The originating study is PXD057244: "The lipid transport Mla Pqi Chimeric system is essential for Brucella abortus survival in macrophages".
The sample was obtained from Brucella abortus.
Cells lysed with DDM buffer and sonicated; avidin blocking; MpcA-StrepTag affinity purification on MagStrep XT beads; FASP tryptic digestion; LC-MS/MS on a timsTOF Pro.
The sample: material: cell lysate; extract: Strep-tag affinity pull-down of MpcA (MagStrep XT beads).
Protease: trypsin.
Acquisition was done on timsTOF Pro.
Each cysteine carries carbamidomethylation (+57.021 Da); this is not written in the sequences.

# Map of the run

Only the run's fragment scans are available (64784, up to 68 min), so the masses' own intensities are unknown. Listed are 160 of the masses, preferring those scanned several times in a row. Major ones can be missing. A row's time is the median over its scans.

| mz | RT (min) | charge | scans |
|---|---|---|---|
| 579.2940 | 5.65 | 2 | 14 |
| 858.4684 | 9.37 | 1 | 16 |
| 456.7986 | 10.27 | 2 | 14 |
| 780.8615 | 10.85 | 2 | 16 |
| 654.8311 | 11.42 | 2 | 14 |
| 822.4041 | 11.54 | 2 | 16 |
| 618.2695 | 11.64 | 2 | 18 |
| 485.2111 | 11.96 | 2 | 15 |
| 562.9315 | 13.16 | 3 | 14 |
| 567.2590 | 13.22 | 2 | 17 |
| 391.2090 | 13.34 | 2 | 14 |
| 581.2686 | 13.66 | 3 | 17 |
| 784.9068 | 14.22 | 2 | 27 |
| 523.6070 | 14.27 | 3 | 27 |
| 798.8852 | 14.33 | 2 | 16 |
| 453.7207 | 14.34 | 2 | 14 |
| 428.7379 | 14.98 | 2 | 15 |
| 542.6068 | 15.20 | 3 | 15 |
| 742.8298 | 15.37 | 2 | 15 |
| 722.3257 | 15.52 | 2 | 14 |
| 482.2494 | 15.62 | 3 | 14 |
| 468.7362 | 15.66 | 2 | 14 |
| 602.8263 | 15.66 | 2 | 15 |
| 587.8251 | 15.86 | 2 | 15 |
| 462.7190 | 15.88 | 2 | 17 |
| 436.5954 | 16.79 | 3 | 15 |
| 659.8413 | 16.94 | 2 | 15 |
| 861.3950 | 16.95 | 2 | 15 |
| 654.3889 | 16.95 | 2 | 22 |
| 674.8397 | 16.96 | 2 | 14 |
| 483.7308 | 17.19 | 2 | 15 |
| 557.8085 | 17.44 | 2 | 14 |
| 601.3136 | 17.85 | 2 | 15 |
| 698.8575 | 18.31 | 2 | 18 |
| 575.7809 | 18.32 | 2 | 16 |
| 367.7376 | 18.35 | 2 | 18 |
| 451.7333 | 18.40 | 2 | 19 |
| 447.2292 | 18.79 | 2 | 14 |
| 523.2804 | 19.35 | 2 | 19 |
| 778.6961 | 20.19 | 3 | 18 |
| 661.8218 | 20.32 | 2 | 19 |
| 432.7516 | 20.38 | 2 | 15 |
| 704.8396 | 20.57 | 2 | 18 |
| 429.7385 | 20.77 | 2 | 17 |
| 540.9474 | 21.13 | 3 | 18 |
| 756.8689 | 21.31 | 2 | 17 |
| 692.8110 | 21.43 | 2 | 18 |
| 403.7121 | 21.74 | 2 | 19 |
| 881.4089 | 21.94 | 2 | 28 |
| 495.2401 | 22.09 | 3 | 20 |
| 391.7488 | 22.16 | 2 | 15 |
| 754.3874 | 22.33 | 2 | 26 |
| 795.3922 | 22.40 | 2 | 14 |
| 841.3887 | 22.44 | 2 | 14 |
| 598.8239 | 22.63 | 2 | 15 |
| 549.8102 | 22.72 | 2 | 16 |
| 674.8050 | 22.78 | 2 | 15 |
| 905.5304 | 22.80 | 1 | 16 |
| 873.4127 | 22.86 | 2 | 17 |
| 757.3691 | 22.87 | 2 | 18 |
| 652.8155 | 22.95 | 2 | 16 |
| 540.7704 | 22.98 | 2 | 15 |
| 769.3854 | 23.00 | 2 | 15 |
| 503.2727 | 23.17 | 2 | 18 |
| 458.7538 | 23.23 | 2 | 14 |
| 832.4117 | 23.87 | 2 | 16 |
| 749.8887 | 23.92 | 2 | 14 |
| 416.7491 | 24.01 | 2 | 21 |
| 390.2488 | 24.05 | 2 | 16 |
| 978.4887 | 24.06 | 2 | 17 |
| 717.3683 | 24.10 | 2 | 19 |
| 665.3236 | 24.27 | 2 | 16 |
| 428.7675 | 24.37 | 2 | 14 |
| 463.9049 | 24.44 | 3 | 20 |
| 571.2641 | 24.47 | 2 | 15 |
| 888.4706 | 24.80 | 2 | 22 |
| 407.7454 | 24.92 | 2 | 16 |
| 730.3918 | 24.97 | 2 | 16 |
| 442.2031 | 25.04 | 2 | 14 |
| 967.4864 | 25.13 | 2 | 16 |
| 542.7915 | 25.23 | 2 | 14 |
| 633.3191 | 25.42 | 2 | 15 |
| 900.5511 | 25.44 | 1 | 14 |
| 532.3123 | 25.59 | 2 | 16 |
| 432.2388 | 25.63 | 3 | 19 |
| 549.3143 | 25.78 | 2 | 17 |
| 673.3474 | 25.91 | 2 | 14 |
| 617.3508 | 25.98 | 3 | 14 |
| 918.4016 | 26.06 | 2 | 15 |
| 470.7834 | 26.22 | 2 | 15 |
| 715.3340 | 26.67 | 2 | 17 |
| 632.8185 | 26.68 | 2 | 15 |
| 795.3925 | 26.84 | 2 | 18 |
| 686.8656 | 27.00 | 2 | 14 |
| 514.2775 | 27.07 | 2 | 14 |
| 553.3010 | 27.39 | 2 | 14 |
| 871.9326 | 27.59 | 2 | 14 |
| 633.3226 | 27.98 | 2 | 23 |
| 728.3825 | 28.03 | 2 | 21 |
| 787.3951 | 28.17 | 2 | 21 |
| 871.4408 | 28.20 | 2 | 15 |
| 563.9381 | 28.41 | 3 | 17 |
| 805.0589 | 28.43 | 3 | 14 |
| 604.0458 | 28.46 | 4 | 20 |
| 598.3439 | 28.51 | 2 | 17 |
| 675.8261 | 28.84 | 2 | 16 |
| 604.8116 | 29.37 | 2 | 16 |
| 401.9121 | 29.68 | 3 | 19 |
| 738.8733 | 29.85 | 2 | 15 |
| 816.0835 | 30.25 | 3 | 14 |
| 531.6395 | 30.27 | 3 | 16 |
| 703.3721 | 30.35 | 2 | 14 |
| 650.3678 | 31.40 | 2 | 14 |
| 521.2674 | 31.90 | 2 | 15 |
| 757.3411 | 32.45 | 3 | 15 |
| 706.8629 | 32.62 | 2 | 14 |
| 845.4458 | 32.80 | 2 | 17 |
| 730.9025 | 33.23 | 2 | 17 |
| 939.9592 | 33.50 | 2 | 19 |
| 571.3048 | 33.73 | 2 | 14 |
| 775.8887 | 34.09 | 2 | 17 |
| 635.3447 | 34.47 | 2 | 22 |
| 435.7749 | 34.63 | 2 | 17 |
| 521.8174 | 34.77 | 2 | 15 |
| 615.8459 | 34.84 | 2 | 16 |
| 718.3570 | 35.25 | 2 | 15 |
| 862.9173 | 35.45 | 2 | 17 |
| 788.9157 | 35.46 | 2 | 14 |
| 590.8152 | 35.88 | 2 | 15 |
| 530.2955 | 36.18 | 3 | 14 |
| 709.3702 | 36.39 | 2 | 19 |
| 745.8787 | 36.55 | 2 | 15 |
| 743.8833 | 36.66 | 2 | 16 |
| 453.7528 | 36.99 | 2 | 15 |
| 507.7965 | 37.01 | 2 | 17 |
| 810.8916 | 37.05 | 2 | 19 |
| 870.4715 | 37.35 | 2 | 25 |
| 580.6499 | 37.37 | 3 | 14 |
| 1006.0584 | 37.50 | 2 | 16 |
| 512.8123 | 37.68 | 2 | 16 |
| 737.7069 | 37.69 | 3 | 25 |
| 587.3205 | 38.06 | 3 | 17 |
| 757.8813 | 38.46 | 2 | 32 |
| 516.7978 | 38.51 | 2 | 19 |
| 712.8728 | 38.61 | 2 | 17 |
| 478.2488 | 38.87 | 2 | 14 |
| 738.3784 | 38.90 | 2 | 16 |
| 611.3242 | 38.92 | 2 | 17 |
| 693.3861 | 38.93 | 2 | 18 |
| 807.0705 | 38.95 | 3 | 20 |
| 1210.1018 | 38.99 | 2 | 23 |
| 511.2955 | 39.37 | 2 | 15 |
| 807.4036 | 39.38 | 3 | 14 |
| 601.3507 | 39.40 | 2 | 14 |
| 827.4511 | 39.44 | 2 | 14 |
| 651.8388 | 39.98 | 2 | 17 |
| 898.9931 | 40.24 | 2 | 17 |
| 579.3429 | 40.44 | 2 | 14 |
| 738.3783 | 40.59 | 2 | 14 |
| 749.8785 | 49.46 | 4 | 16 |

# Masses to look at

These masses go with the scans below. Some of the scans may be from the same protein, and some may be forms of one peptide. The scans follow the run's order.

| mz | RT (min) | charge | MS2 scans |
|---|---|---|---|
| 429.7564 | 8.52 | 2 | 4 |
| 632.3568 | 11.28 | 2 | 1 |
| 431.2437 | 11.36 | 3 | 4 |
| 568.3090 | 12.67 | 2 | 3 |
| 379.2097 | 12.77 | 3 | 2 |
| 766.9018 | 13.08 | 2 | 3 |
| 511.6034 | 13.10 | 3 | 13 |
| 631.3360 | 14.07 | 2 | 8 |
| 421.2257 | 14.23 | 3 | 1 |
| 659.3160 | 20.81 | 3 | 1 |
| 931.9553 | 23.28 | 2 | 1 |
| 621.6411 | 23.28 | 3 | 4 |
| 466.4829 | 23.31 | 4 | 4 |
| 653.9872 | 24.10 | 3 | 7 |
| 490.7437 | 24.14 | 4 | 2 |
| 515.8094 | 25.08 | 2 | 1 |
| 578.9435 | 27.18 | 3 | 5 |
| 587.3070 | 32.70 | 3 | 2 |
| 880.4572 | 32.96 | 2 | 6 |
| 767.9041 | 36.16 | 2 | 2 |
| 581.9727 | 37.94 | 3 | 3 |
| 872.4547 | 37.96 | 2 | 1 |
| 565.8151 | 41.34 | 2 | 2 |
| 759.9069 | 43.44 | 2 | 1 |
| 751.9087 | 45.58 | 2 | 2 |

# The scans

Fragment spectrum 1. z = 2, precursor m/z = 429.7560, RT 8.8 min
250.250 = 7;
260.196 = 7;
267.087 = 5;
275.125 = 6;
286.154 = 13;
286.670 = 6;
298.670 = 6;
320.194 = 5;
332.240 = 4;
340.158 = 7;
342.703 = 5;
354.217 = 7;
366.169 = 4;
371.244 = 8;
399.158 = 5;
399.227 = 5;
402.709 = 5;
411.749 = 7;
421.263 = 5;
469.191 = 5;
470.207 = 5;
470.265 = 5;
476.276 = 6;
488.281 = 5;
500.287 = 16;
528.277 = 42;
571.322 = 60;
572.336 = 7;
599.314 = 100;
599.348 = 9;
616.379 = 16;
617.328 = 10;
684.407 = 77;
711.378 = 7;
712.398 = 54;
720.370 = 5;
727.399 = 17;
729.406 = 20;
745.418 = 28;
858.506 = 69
Peak annotations: 260.196 y2 | 371.244 a3 | 528.277 b4 | 571.322 a5 | 599.314 b5 | 599.348 y5-NH3 | 616.379 y5 | 684.407 a6 | 712.398 b6 | 727.399 y6-H2O | 745.418 y6 | 858.506 precursor
Top hit: IEREALK
Confidence: secure, 99%
From: Chaperone protein ClpB (clpB, Q57B27)

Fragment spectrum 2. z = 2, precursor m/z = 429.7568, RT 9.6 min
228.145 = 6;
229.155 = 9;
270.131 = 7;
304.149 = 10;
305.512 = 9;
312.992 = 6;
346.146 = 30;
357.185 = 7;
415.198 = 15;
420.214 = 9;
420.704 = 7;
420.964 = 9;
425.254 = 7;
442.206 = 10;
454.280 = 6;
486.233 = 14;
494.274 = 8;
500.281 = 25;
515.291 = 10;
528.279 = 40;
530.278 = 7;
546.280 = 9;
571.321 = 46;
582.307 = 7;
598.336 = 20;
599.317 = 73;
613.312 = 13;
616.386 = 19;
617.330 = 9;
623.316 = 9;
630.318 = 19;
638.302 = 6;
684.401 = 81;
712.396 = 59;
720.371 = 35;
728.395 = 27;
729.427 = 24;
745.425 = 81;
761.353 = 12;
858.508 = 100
Same precursor as scan 1. The peaks in common include that scan's b4, b5, b6, y5 and y6.
Peak annotations: 415.198 ERE internal | 486.233 EREA internal | 500.281 a4 | 528.279 b4 | 571.321 a5 | 599.317 b5 | 616.386 y5 | 712.396 b6 | 728.395 y6-NH3 | 745.425 y6 | 858.508 precursor
Top hit: IEREALK
Confidence: secure, 98%
From: Chaperone protein ClpB (clpB, Q57B27)

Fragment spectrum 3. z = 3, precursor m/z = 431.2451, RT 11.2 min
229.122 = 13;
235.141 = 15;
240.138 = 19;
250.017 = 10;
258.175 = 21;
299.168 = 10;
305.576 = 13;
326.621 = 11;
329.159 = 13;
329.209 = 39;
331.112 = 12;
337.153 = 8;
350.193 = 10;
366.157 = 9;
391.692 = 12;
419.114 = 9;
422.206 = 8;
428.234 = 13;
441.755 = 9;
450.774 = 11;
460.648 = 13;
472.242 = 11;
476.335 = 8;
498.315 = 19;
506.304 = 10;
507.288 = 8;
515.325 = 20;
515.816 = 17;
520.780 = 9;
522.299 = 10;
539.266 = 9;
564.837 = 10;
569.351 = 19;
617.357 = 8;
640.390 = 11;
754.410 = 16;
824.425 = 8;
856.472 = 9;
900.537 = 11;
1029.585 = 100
Peak annotations: 235.141 a2 | 258.175 y4^2+ | 329.209 y6^2+ | 450.774 y8^2+ | 472.242 b9-H2O^2+ | 498.315 y4-NH3 | 564.837 y10^2+ | 569.351 y5-NH3 | 640.390 y6-NH3 | 900.537 y8 | 1029.585 y9
Top hit: YVEKDAALARR
Confidence: secure, 99%
From: Chaperone protein ClpB (clpB, Q57B27)

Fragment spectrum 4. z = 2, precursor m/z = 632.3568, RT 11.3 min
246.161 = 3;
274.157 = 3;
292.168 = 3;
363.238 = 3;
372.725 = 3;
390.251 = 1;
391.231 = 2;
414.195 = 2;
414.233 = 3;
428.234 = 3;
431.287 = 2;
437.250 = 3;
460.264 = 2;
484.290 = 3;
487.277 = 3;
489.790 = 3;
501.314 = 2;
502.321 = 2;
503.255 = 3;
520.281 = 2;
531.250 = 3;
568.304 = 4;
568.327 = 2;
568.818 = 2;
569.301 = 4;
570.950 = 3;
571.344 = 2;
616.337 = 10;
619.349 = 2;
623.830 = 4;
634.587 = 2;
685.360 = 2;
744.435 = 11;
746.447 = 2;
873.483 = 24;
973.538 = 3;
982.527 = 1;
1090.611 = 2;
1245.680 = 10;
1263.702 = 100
Peak annotations: 246.161 y2 | 274.157 b2-H2O | 292.168 b2 | 363.238 a3 | 372.725 y7^2+ | 391.231 b3 | 428.234 y8-H2O^2+ | 437.250 y8^2+ | 484.290 y5-NH3 | 501.314 y5 | 503.255 b4-NH3 | 520.281 b4 | 568.304 y10^2+ | 616.337 y6 | 744.435 y7 | 873.483 y8
Top hit: KYVEKDAALAR
Confidence: secure, 99%
From: Chaperone protein ClpB (clpB, Q57B27)

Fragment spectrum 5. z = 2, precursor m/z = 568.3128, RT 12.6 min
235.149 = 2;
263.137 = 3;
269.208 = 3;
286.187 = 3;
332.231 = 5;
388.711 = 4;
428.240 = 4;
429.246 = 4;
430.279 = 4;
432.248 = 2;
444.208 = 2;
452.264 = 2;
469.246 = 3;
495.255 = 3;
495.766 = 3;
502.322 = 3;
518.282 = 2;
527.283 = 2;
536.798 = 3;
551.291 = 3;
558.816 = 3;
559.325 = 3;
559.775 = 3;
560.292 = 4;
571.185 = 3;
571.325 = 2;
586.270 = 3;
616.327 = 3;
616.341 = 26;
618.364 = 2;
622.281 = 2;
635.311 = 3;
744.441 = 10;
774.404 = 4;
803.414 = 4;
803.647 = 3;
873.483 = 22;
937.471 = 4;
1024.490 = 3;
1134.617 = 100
Compared with scan 4, the neutral mass is about 128.09 Da lighter. The peaks in common include that scan's y6, y7 and y8. Shifted by that mass: scan 4's b3 to 263.137 (b2 here).
Peak annotations: 235.149 a2 | 263.137 b2 | 428.240 y8-H2O^2+ | 430.279 y4 | 444.208 EKDA internal | 616.341 y6 | 635.311 b5 | 744.441 y7 | 873.483 y8
Top hit: YVEKDAALAR
Confidence: secure, 99%
From: Chaperone protein ClpB (clpB, Q57B27)

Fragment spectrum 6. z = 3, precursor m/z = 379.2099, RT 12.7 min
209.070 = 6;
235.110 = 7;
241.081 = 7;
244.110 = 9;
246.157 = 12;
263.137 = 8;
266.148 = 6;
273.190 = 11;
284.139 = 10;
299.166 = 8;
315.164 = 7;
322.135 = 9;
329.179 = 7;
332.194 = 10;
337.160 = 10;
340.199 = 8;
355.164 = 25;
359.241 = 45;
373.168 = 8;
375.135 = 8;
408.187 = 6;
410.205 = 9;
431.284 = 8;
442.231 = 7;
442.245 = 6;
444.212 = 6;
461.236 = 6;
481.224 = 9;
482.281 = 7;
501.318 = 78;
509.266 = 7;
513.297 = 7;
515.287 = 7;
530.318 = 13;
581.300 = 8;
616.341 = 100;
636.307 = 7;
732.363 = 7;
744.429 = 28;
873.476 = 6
Same neutral mass as scan 5, in a different charge state and at about the same time. Recurring here: scan 5's b2, y6, y7 and y8.
Peak annotations: 246.157 y2 | 263.137 b2 | 315.164 KDA internal | 355.164 EKD-H2O internal | 359.241 y3 | 373.168 EKD internal | 444.212 EKDA internal | 501.318 y5 | 616.341 y6 | 744.429 y7 | 873.476 y8
Top hit: YVEKDAALAR
Confidence: secure, 99%
From: Chaperone protein ClpB (clpB, Q57B27)

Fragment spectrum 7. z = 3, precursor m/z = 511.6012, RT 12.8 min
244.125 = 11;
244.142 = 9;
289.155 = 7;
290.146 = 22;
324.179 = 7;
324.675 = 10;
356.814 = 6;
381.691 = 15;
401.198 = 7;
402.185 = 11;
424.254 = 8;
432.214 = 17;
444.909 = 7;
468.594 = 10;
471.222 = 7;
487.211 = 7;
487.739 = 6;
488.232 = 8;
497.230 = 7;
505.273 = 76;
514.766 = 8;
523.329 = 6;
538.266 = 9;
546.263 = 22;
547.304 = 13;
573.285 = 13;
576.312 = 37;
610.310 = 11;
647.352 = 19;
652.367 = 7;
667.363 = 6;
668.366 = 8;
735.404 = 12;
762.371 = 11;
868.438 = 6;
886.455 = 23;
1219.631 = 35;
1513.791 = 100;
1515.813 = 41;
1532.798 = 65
Peak annotations: 290.146 y2 | 324.179 y6^2+ | 381.691 y7^2+ | 424.254 b4-H2O | 432.214 y8^2+ | 444.909 y12^3+ | 487.739 y9-H2O^2+ | 488.232 y9-NH3^2+ | 505.273 y4 | 514.766 b10^2+ | 523.329 b5-H2O | 546.263 y10^2+ | 576.312 y5 | 610.310 y11^2+ | 647.352 y6 | 652.367 b6-H2O | 762.371 y7 | 868.438 b8-H2O | 886.455 b8 | 1219.631 y11 | 1532.798 precursor
Top hit: EALKVETDAASKDR
Confidence: secure, 99%
From: Chaperone protein ClpB (clpB, Q57B27)

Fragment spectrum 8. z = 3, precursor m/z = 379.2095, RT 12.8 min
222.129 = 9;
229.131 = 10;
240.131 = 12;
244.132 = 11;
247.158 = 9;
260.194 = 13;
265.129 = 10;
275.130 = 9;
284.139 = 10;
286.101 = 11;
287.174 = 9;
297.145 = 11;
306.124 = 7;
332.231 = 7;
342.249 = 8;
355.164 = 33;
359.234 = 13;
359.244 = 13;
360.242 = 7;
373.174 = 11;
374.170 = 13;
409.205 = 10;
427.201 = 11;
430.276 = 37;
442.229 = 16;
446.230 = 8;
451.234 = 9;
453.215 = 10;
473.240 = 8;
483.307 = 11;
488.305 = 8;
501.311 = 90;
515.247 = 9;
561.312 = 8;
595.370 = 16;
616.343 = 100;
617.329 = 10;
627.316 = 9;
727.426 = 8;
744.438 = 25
Same precursor as scan 6 and at about the same time. The peaks in common include that scan's y3, y5, y6 and y7.
Peak annotations: 229.131 y2-NH3 | 355.164 EKD-H2O internal | 359.244 y3 | 373.174 EKD internal | 374.170 b3-H2O | 430.276 y4 | 501.311 y5 | 616.343 y6 | 744.438 y7
Top hit: YVEKDAALAR
Confidence: secure, 99%
From: Chaperone protein ClpB (clpB, Q57B27)

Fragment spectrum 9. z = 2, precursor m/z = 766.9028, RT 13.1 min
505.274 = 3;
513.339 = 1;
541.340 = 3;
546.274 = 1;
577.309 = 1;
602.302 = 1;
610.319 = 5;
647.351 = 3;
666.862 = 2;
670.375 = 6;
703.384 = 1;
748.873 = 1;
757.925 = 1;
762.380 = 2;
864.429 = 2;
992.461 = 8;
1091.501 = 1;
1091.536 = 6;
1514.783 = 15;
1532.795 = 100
Same neutral mass as scan 7, in a different charge state and at about the same time. Shared peaks include scan 7's y4, y6, y7, y10^2+ and y11^2+.
Peak annotations: 505.274 y4 | 513.339 a5 | 541.340 b5 | 546.274 y10^2+ | 610.319 y11^2+ | 647.351 y6 | 666.862 y12^2+ | 670.375 b6 | 762.380 y7 | 992.461 y9 | 1091.536 y10 | 1532.795 precursor
Top hit: EALKVETDAASKDR
Confidence: secure, 99%
From: Chaperone protein ClpB (clpB, Q57B27)

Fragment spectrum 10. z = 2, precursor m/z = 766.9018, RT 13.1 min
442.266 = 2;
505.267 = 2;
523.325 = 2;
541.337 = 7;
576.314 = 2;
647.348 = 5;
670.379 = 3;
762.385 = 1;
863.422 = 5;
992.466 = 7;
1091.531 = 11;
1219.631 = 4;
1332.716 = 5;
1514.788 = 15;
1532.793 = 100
Same precursor as scan 9 and at about the same time. Shared peaks include scan 9's b5, b6, y4, y6, y7, y9 and y10.
Peak annotations: 442.266 b4 | 505.267 y4 | 523.325 b5-H2O | 541.337 b5 | 576.314 y5 | 647.348 y6 | 670.379 b6 | 762.385 y7 | 863.422 y8 | 992.466 y9 | 1091.531 y10 | 1219.631 y11 | 1332.716 y12 | 1532.793 precursor
Top hit: EALKVETDAASKDR
Confidence: secure, 99%
From: Chaperone protein ClpB (clpB, Q57B27)

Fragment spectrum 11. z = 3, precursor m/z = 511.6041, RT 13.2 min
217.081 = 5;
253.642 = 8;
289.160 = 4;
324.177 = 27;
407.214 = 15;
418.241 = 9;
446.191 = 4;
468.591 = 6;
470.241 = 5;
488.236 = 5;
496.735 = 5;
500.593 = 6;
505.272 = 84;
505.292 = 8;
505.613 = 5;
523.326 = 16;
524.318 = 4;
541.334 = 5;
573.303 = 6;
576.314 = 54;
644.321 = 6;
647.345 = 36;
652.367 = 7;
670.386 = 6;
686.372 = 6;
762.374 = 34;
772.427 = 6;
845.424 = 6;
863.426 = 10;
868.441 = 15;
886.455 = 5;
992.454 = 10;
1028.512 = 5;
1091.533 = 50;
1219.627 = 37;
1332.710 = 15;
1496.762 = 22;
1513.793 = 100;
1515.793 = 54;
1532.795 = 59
The same neutral mass as scan 9, at another charge and at about the same time. Shared peaks include that scan's b5, y4, y6, y7, y9 and y10.
Peak annotations: 217.081 TD internal | 324.177 y6^2+ | 407.214 y11^3+ | 418.241 y3 | 468.591 y13^3+ | 470.241 b9-H2O^2+ | 496.735 y9^2+ | 505.272 y4 | 523.326 b5-H2O | 541.334 b5 | 576.314 y5 | 647.345 y6 | 652.367 b6-H2O | 762.374 y7 | 863.426 y8 | 868.441 b8-H2O | 886.455 b8 | 992.454 y9 | 1091.533 y10 | 1219.627 y11 | 1332.710 y12 | 1532.795 precursor
Top hit: EALKVETDAASKDR
Confidence: secure, 99%
From: Chaperone protein ClpB (clpB, Q57B27)

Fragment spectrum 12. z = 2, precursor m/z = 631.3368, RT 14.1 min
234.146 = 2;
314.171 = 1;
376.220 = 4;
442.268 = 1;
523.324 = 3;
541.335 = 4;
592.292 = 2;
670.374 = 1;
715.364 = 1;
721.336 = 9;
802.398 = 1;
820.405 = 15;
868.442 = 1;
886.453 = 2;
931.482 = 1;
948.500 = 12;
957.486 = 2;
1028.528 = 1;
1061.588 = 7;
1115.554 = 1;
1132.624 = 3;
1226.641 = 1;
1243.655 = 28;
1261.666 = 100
Against scan 7, the neutral mass is about 271.12 Da lighter. Shared peaks include that scan's b8. Shifted by that mass: scan 7's y4 to 234.146 (y2 here), y6 to 376.220 (y4 here), y11 to 948.500 (y9 here).
Peak annotations: 234.146 y2 | 314.171 b3 | 376.220 y4 | 442.268 b4 | 523.324 b5-H2O | 541.335 b5 | 592.292 y6 | 670.374 b6 | 721.336 y7 | 802.398 y8-H2O | 820.405 y8 | 868.442 b8-H2O | 886.453 b8 | 931.482 y9-NH3 | 948.500 y9 | 957.486 b9 | 1028.528 b10 | 1061.588 y10 | 1115.554 b11 | 1132.624 y11 | 1261.666 precursor
Top hit: EALKVETDAASK
Confidence: secure, 99%
From: Chaperone protein ClpB (clpB, Q57B27)

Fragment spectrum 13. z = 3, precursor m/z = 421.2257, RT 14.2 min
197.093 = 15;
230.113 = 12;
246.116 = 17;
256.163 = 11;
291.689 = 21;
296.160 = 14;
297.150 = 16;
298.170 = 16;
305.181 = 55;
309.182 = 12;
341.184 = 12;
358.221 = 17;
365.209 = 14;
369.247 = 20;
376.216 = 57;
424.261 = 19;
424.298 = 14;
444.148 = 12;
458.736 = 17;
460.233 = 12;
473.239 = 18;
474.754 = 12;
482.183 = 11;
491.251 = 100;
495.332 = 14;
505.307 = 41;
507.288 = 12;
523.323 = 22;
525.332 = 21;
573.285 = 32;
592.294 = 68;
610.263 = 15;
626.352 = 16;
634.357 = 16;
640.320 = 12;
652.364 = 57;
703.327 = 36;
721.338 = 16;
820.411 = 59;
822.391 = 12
Same neutral mass as scan 12, in a different charge state and at about the same time. Shared peaks include that scan's y4, y6, y7 and y8.
Peak annotations: 230.113 AAS internal | 296.160 b3-H2O | 305.181 y3 | 376.216 y4 | 424.261 b4-H2O | 473.239 y5-H2O | 474.754 y9^2+ | 491.251 y5 | 523.323 b5-H2O | 592.294 y6 | 652.364 b6-H2O | 703.327 y7-H2O | 721.338 y7 | 820.411 y8
Top hit: EALKVETDAASK
Confidence: secure, 99%
From: Chaperone protein ClpB (clpB, Q57B27)

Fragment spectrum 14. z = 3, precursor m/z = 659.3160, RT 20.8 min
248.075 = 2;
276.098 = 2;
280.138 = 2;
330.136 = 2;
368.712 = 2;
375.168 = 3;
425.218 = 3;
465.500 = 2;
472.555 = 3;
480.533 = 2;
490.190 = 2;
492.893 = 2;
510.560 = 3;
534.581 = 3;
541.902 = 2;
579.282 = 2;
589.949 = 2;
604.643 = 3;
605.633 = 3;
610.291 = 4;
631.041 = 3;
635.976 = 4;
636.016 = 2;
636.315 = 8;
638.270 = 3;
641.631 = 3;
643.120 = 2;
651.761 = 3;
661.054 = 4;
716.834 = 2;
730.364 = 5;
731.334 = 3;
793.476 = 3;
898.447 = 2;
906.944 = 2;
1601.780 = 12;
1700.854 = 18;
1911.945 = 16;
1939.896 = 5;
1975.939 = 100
Peak annotations: 276.098 b2 | 375.168 b3 | 490.190 b4 | 579.282 y9-NH3^2+ | 636.315 y10^2+ | 1601.780 y13 | 1700.854 y14 | 1975.939 precursor
Top hit: M(ox)QVDSKPEELDEIDRR
Confidence: probable, 90%
From: Chaperone protein ClpB (clpB, Q57B27)

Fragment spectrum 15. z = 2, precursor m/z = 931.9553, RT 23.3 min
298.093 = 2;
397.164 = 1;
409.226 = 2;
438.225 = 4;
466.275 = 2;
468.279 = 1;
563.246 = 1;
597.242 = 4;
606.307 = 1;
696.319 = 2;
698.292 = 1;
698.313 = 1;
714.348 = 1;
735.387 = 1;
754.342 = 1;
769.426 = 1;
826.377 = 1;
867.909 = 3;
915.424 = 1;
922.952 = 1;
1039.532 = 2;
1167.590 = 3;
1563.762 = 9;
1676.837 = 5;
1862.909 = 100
Peak annotations: 466.275 y3 | 597.242 b5 | 696.319 b6 | 922.952 precursor-H2O^2+ | 1039.532 y8 | 1167.590 y10 | 1563.762 y13 | 1676.837 y14 | 1862.909 precursor
Top hit: GELHCVGATTLEEYRK
Confidence: probable, 90%
From: Chaperone protein ClpB (clpB, Q57B27)

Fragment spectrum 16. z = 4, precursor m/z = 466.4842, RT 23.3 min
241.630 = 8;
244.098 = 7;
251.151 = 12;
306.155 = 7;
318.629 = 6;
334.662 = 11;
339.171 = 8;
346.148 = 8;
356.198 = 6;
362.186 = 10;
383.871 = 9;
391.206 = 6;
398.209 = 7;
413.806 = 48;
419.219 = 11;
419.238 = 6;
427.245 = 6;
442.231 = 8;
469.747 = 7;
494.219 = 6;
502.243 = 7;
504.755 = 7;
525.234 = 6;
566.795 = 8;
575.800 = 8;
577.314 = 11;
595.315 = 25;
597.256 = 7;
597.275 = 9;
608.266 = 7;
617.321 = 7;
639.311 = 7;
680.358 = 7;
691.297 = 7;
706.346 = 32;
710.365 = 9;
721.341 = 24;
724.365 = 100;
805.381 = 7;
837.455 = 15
Peak annotations: 251.151 LH internal | 419.219 y6^2+ | 469.747 y7^2+ | 575.800 y10-NH3^2+ | 577.314 y4-H2O | 595.315 y4 | 597.256 b5 | 706.346 y5-H2O | 724.365 y5 | 837.455 y6
Top hit: GELHCVGATTLEEYRK
Confidence: probable, 90%
From: Chaperone protein ClpB (clpB, Q57B27)

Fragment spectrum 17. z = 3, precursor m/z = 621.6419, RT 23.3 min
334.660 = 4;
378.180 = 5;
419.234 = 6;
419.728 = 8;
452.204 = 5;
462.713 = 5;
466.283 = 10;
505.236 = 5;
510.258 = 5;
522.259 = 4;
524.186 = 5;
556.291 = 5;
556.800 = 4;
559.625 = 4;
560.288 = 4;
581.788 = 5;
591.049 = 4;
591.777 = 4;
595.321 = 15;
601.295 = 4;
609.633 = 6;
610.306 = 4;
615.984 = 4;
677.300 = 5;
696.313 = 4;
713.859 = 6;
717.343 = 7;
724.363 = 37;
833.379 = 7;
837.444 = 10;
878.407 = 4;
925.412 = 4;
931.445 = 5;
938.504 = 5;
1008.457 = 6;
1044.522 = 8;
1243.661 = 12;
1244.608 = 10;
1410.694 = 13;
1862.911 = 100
The same neutral mass as scan 16, in a different charge state and at about the same time. The peaks in common include that scan's y4, y5 and y6.
Peak annotations: 419.234 y6^2+ | 466.283 y3 | 595.321 y4 | 696.313 b6 | 713.859 y12^2+ | 724.363 y5 | 837.444 y6 | 925.412 b9 | 938.504 y7 | 1008.457 b10-H2O | 1862.911 precursor
Top hit: GELHCVGATTLEEYRK
Confidence: probable, 90%
From: Chaperone protein ClpB (clpB, Q57B27)

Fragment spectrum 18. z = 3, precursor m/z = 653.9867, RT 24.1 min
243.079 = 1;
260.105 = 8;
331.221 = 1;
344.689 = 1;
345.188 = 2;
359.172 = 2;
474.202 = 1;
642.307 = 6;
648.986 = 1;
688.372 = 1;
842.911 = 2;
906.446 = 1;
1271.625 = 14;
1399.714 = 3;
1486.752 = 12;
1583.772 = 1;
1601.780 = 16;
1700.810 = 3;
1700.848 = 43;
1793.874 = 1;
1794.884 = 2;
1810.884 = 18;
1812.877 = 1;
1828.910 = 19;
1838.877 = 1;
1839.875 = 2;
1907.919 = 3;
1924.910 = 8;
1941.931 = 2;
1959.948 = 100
Against scan 14, the neutral mass is about 15.99 Da lighter. Shared peaks include that scan's y13 and y14. Moved by the same mass: scan 14's b2 to 260.105, b3 to 359.172, b4 to 474.202.
Peak annotations: 243.079 b2-NH3 | 260.105 b2 | 331.221 y2 | 344.689 y5^2+ | 359.172 b3 | 474.202 b4 | 688.372 y5 | 906.446 y15-NH3^2+ | 1271.625 y10 | 1399.714 y11 | 1486.752 y12 | 1583.772 y13-H2O | 1601.780 y13 | 1700.848 y14 | 1810.884 y15-H2O | 1828.910 y15 | 1959.948 precursor
Top hit: MQVDSKPEELDEIDRR
Confidence: secure, 99%
From: Chaperone protein ClpB (clpB, Q57B27)

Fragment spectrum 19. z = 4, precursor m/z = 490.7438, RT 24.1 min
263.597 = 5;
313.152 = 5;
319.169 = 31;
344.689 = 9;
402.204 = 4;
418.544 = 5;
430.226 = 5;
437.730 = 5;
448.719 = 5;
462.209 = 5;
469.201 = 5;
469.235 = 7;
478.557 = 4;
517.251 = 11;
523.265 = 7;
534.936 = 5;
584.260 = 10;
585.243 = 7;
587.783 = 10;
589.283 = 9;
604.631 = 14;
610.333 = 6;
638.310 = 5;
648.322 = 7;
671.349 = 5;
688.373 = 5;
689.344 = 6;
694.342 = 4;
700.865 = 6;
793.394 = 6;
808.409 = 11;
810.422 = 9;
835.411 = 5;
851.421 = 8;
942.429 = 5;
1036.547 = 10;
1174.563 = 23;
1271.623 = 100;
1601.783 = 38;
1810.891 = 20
The same neutral mass as scan 18, in a different charge state and at about the same time. The peaks in common include that scan's y5, y5^2+, y10 and y13.
Peak annotations: 344.689 y5^2+ | 402.204 y6^2+ | 430.226 VDSK internal | 523.265 y8^2+ | 587.783 y9^2+ | 671.349 y5-NH3 | 688.373 y5 | 1174.563 y9 | 1271.623 y10 | 1601.783 y13 | 1810.891 y15-H2O
Top hit: MQVDSKPEELDEIDRR
Confidence: probable, 90%
From: Chaperone protein ClpB (clpB, Q57B27)

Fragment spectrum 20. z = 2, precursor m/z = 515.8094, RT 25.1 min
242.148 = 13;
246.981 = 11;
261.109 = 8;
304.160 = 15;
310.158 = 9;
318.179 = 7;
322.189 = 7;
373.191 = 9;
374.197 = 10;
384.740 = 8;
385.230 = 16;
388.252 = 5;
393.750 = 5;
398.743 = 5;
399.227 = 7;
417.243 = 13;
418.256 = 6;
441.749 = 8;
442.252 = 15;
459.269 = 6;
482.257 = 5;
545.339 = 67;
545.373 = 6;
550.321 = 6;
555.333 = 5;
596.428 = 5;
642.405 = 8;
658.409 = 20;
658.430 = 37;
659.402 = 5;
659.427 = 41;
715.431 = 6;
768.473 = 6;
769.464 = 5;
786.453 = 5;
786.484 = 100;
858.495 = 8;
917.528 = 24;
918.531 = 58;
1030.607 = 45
Peak annotations: 242.148 QL internal | 304.160 y2 | 373.191 b3 | 384.740 y6-H2O^2+ | 385.230 y6-NH3^2+ | 393.750 y6^2+ | 399.227 y3-H2O | 417.243 y3 | 459.269 y7^2+ | 545.339 y4 | 658.430 y5 | 768.473 y6-H2O | 769.464 y6-NH3 | 786.484 y6 | 917.528 y7 | 1030.607 precursor
Top hit: IMQLKIER
Confidence: secure, 99%
From: Chaperone protein ClpB (clpB, Q57B27)

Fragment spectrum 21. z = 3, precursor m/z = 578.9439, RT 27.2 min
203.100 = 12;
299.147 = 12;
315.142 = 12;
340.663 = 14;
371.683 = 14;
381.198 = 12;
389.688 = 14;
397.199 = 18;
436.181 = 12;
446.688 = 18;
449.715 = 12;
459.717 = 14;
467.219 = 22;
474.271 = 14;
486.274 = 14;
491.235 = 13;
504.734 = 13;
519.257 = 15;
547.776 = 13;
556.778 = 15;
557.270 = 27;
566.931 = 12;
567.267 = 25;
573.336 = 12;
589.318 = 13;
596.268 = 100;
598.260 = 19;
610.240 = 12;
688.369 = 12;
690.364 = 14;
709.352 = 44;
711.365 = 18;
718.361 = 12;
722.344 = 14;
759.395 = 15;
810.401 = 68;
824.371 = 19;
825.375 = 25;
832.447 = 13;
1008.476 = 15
Compared with scan 17, the neutral mass is about 128.09 Da lighter. Moved by the same mass: that scan's y4 to 467.219 (y3 here), y5 to 596.268 (y4 here), y6 to 709.352 (y5 here), y7 to 810.401 (y6 here).
Peak annotations: 467.219 y3 | 504.734 b10-H2O^2+ | 596.268 y4 | 709.352 y5 | 810.401 y6 | 824.371 b8
Top hit: GELHCVGATTLEEYR
Confidence: probable, 90%
From: Chaperone protein ClpB (clpB, Q57B27)

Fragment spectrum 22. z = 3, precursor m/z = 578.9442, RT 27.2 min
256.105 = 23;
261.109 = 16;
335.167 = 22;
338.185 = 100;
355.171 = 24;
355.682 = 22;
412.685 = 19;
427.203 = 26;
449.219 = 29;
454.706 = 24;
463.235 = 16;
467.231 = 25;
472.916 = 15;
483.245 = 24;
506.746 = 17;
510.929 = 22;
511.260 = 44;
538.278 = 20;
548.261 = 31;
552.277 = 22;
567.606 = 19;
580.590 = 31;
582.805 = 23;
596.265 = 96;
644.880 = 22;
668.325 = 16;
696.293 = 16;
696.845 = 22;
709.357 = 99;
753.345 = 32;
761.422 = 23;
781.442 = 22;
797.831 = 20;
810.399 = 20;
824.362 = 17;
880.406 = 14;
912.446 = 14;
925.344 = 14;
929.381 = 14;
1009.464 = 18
Same precursor as scan 21 and at about the same time. The peaks in common include that scan's b8, y3, y4, y5 and y6.
Peak annotations: 338.185 y2 | 412.685 b8^2+ | 449.219 y3-H2O | 467.231 y3 | 511.260 y9-H2O^2+ | 596.265 y4 | 709.357 y5 | 753.345 b7 | 810.399 y6 | 824.362 b8
Top hit: GELHCVGATTLEEYR
Confidence: secure, 99%
From: Chaperone protein ClpB (clpB, Q57B27)

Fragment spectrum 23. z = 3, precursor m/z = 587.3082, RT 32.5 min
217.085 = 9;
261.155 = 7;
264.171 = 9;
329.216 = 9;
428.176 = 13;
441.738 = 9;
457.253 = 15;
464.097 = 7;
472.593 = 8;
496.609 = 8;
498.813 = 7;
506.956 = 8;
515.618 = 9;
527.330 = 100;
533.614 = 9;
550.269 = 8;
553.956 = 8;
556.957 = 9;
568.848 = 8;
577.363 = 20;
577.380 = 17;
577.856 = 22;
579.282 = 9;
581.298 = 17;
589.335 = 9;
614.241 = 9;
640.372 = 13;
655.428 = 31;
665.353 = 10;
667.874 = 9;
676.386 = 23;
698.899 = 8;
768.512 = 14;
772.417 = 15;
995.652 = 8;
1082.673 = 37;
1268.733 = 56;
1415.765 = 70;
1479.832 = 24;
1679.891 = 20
Peak annotations: 217.085 b2 | 264.171 y5^2+ | 527.330 y5 | 568.848 y11-NH3^2+ | 577.363 y11^2+ | 581.298 precursor-H2O^3+ | 614.241 b7-CH4SO | 655.428 y6 | 768.512 y7 | 772.417 y15^2+ | 995.652 y9 | 1082.673 y10 | 1268.733 y12 | 1415.765 y13 | 1479.832 y15-CH4SO
Top hit: TDGAM(ox)DASNLLKPALAR
Confidence: secure, 99%
From: Chaperone protein ClpB (clpB, Q57B27)

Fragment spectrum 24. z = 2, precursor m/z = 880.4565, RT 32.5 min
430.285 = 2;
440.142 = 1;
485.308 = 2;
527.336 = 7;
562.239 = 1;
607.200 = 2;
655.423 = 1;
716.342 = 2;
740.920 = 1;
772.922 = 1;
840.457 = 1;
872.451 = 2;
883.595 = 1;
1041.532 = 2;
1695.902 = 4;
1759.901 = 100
Peak annotations: 430.285 y4 | 527.336 y5 | 607.200 b6 | 655.423 y6 | 1759.901 precursor
Top hit: TDGAM(ox)DASNLLKPALAR
Confidence: probable, 90%
From: Chaperone protein ClpB (clpB, Q57B27)

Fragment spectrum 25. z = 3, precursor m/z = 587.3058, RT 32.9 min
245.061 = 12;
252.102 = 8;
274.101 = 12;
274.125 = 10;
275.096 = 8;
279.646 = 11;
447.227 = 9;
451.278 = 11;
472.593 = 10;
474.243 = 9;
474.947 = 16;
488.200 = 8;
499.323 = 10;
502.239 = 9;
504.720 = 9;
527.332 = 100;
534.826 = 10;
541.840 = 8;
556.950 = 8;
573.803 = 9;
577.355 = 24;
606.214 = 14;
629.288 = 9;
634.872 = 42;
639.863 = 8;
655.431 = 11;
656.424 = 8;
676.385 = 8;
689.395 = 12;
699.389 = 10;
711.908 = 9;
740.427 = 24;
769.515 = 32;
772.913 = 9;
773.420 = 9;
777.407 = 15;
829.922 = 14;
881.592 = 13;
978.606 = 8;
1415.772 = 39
Same precursor as scan 23 and at about the same time. Shared peaks include that scan's y5, y6, y11^2+ and y13.
Peak annotations: 274.101 b3 | 527.332 y5 | 541.840 y10^2+ | 577.355 y11^2+ | 634.872 y12^2+ | 655.431 y6 | 699.389 y13-H2O^2+ | 829.922 y16^2+ | 881.592 y8 | 978.606 y9-NH3 | 1415.772 y13
Top hit: TDGAM(ox)DASNLLKPALAR
Confidence: secure, 99%
From: Chaperone protein ClpB (clpB, Q57B27)

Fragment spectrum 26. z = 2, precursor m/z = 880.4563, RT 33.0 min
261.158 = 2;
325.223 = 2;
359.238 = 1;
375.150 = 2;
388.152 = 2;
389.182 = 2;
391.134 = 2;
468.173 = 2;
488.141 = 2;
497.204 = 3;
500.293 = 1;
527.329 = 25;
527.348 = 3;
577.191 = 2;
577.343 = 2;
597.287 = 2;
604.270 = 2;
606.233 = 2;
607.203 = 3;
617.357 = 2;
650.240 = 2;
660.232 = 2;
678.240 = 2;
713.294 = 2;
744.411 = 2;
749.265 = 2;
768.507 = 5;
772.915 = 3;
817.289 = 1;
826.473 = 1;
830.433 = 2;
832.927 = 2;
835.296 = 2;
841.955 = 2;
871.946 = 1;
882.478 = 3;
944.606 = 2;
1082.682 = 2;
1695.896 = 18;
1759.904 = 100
Peak annotations: 359.238 y3 | 527.329 y5 | 607.203 b6 | 650.240 a7 | 660.232 b7-H2O | 678.240 b7 | 768.507 y7 | 871.946 precursor-NH3^2+ | 1759.904 precursor
Top hit: TDGAM(ox)DASNLLKPALAR
Confidence: probable, 90%
From: Chaperone protein ClpB (clpB, Q57B27)

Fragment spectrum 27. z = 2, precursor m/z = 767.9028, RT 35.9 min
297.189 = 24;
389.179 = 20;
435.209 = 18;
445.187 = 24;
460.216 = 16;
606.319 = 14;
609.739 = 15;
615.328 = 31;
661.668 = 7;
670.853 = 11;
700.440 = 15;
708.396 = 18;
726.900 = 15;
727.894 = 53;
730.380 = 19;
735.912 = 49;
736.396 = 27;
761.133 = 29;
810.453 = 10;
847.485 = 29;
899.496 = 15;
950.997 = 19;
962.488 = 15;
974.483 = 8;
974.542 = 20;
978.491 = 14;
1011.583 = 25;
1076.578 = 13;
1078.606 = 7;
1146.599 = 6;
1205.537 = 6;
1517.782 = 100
Peak annotations: 389.179 b3 | 460.216 b4 | 700.440 y8 | 847.485 y9 | 962.488 y10 | 1146.599 y12
Top hit: QLM(ox)ALDM(ox)GALIAGAK
Confidence: probable, 90%
From: Chaperone protein ClpB (clpB, Q57B27)

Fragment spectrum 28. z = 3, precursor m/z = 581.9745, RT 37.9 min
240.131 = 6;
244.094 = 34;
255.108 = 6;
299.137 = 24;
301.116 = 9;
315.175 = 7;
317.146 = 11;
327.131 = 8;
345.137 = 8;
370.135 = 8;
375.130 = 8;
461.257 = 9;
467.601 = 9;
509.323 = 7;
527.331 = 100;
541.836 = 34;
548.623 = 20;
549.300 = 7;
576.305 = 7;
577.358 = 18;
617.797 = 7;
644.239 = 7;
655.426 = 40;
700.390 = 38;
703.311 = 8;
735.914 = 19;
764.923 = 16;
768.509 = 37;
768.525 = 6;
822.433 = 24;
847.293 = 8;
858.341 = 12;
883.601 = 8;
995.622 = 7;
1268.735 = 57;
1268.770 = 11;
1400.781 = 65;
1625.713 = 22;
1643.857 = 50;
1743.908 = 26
Against scan 25, the neutral mass is about 15.99 Da lighter. Shared peaks include scan 25's y5, y6, y10^2+ and y11^2+.
Peak annotations: 244.094 DGA internal | 317.146 a4 | 327.131 b4-H2O | 345.137 b4 | 527.331 y5 | 541.836 y10^2+ | 576.305 precursor-NH3^3+ | 577.358 y11^2+ | 644.239 b7-H2O | 655.426 y6 | 700.390 y13^2+ | 735.914 y14^2+ | 768.509 y7 | 1268.735 y12 | 1743.908 precursor
Top hit: TDGAMDASNLLKPALAR
Confidence: secure, 99%
From: Chaperone protein ClpB (clpB, Q57B27)

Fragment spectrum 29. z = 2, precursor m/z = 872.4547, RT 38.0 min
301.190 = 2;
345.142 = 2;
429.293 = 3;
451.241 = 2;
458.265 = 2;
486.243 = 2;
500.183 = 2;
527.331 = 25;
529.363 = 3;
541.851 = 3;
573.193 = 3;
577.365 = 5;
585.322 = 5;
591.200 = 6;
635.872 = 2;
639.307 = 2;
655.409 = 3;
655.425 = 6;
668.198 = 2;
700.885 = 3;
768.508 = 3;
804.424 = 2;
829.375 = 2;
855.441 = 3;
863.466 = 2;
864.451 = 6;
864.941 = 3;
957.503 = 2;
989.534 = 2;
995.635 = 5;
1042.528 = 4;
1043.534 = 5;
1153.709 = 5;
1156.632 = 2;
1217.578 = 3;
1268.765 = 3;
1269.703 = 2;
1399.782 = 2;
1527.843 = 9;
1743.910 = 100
Same neutral mass as scan 28, in a different charge state and at about the same time. Shared peaks include scan 28's b4, y5, y6, y7 and y11^2+.
Peak annotations: 345.142 b4 | 527.331 y5 | 573.193 b6-H2O | 577.365 y11^2+ | 591.200 b6 | 655.425 y6 | 768.508 y7 | 863.466 precursor-H2O^2+ | 995.635 y9 | 1153.709 y11 | 1217.578 b12 | 1399.782 y13 | 1527.843 y15 | 1743.910 precursor
Top hit: TDGAMDASNLLKPALAR
Confidence: probable, 90%
From: Chaperone protein ClpB (clpB, Q57B27)

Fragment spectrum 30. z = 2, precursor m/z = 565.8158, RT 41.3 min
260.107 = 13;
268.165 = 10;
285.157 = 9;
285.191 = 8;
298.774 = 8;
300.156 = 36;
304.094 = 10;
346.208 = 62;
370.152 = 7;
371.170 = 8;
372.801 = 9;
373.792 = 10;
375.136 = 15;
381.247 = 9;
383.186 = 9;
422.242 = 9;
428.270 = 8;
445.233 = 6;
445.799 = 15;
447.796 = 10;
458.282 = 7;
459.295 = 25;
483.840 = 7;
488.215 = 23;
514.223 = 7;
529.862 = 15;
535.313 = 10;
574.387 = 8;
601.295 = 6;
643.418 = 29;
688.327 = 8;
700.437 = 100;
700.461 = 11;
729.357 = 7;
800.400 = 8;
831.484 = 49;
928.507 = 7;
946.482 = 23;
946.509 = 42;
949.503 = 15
Peak annotations: 260.107 MGA internal | 300.156 b3 | 346.208 y4 | 375.136 DMGA internal | 459.295 y5 | 488.215 b5 | 643.418 y7 | 700.437 y8 | 831.484 y9 | 928.507 y10-H2O | 946.509 y10
Top hit: ALDMGALIAGAK
Confidence: secure, 99%
From: Chaperone protein ClpB (clpB, Q57B27)

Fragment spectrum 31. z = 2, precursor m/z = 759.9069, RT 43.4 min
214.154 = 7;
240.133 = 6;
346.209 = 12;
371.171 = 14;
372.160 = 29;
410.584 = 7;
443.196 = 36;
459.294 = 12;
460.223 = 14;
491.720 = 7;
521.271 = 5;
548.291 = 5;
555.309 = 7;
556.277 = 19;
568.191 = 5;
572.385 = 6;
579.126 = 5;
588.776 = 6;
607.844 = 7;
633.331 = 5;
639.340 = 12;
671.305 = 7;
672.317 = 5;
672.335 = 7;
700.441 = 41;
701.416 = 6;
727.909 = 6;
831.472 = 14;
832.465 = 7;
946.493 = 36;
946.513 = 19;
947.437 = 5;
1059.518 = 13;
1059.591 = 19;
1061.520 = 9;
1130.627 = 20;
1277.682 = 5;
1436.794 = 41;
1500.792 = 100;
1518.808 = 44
Against scan 27, the neutral mass is about 15.99 Da lighter. Shared peaks include scan 27's b4 and y8. Shifted by that mass: scan 27's y10 to 946.493, y12 to 1130.627.
Peak annotations: 214.154 a2 | 346.209 y4 | 371.171 b3-H2O | 372.160 b3-NH3 | 443.196 b4-NH3 | 459.294 y5 | 460.223 b4 | 556.277 b5-NH3 | 572.385 y6 | 639.340 y13^2+ | 671.305 b6-NH3 | 700.441 y8 | 727.909 precursor-CH4SO^2+ | 831.472 y9 | 946.493 y10 | 947.437 b9 | 1059.591 y11 | 1130.627 y12 | 1277.682 y13 | 1518.808 precursor
Top hit: QLM(ox)ALDMGALIAGAK
Confidence: secure, 99%
From: Chaperone protein ClpB (clpB, Q57B27)

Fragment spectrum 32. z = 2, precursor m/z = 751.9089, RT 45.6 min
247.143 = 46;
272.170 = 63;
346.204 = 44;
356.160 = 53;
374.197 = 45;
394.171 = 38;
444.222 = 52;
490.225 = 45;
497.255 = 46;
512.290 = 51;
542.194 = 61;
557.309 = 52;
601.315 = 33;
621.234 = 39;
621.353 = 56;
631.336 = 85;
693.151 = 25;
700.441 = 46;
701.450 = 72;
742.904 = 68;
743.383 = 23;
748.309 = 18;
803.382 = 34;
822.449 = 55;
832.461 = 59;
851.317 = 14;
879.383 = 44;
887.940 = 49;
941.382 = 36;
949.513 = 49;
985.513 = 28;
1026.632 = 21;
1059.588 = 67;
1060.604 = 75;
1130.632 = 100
Compared with scan 31, the neutral mass is about 16.00 Da lighter. The peaks in common include scan 31's y4, y8, y11 and y12. Moved by the same mass, divided by the ion's charge: that scan's b4 to 444.222, y13^2+ to 631.336.
Peak annotations: 346.204 y4 | 356.160 b3-NH3 | 444.222 b4 | 557.309 b5 | 631.336 y13^2+ | 700.441 y8 | 742.904 precursor-H2O^2+ | 743.383 precursor-NH3^2+ | 803.382 b7 | 1059.588 y11 | 1130.632 y12
Top hit: QLMALDMGALIAGAK
Confidence: probable, 90%
From: Chaperone protein ClpB (clpB, Q57B27)

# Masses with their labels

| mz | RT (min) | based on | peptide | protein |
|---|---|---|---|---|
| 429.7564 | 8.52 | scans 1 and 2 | IEREALK | clpB |
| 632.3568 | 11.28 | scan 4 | KYVEKDAALAR | clpB |
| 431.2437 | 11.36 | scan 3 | YVEKDAALARR | clpB |
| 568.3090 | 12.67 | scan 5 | YVEKDAALAR | clpB |
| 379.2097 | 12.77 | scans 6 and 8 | YVEKDAALAR | clpB |
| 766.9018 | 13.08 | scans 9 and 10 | EALKVETDAASKDR | clpB |
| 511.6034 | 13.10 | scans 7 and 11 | EALKVETDAASKDR | clpB |
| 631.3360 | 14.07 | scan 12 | EALKVETDAASK | clpB |
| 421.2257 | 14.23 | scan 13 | EALKVETDAASK | clpB |
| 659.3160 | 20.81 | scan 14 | M(ox)QVDSKPEELDEIDRR | clpB |
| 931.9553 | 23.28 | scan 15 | GELHCVGATTLEEYRK | clpB |
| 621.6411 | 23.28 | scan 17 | GELHCVGATTLEEYRK | clpB |
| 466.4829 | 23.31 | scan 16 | GELHCVGATTLEEYRK | clpB |
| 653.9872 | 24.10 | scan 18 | MQVDSKPEELDEIDRR | clpB |
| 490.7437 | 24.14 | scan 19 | MQVDSKPEELDEIDRR | clpB |
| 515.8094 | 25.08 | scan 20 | IMQLKIER | clpB |
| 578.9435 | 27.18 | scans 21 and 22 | GELHCVGATTLEEYR | clpB |
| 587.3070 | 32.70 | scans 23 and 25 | TDGAM(ox)DASNLLKPALAR | clpB |
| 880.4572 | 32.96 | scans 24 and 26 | TDGAM(ox)DASNLLKPALAR | clpB |
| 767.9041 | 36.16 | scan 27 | QLM(ox)ALDM(ox)GALIAGAK | clpB |
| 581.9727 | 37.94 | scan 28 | TDGAMDASNLLKPALAR | clpB |
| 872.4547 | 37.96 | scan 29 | TDGAMDASNLLKPALAR | clpB |
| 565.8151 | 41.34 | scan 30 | ALDMGALIAGAK | clpB |
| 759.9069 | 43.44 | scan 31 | QLM(ox)ALDMGALIAGAK | clpB |
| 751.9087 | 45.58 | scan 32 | QLMALDMGALIAGAK | clpB |

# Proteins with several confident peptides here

- Scans 1, 2, 3, 4, 5, 6, 7, 8, 9, 10, 11, 12, 13, 14, 15, 16, 17, 18, 19, 20, 21, 22, 23, 24, 25, 26, 27, 28, 29, 30, 31 and 32: 13 peptides of Chaperone protein ClpB (clpB, Q57B27). These scans cover residues 237-251, 290-333 and 404-441 of its 874 residues.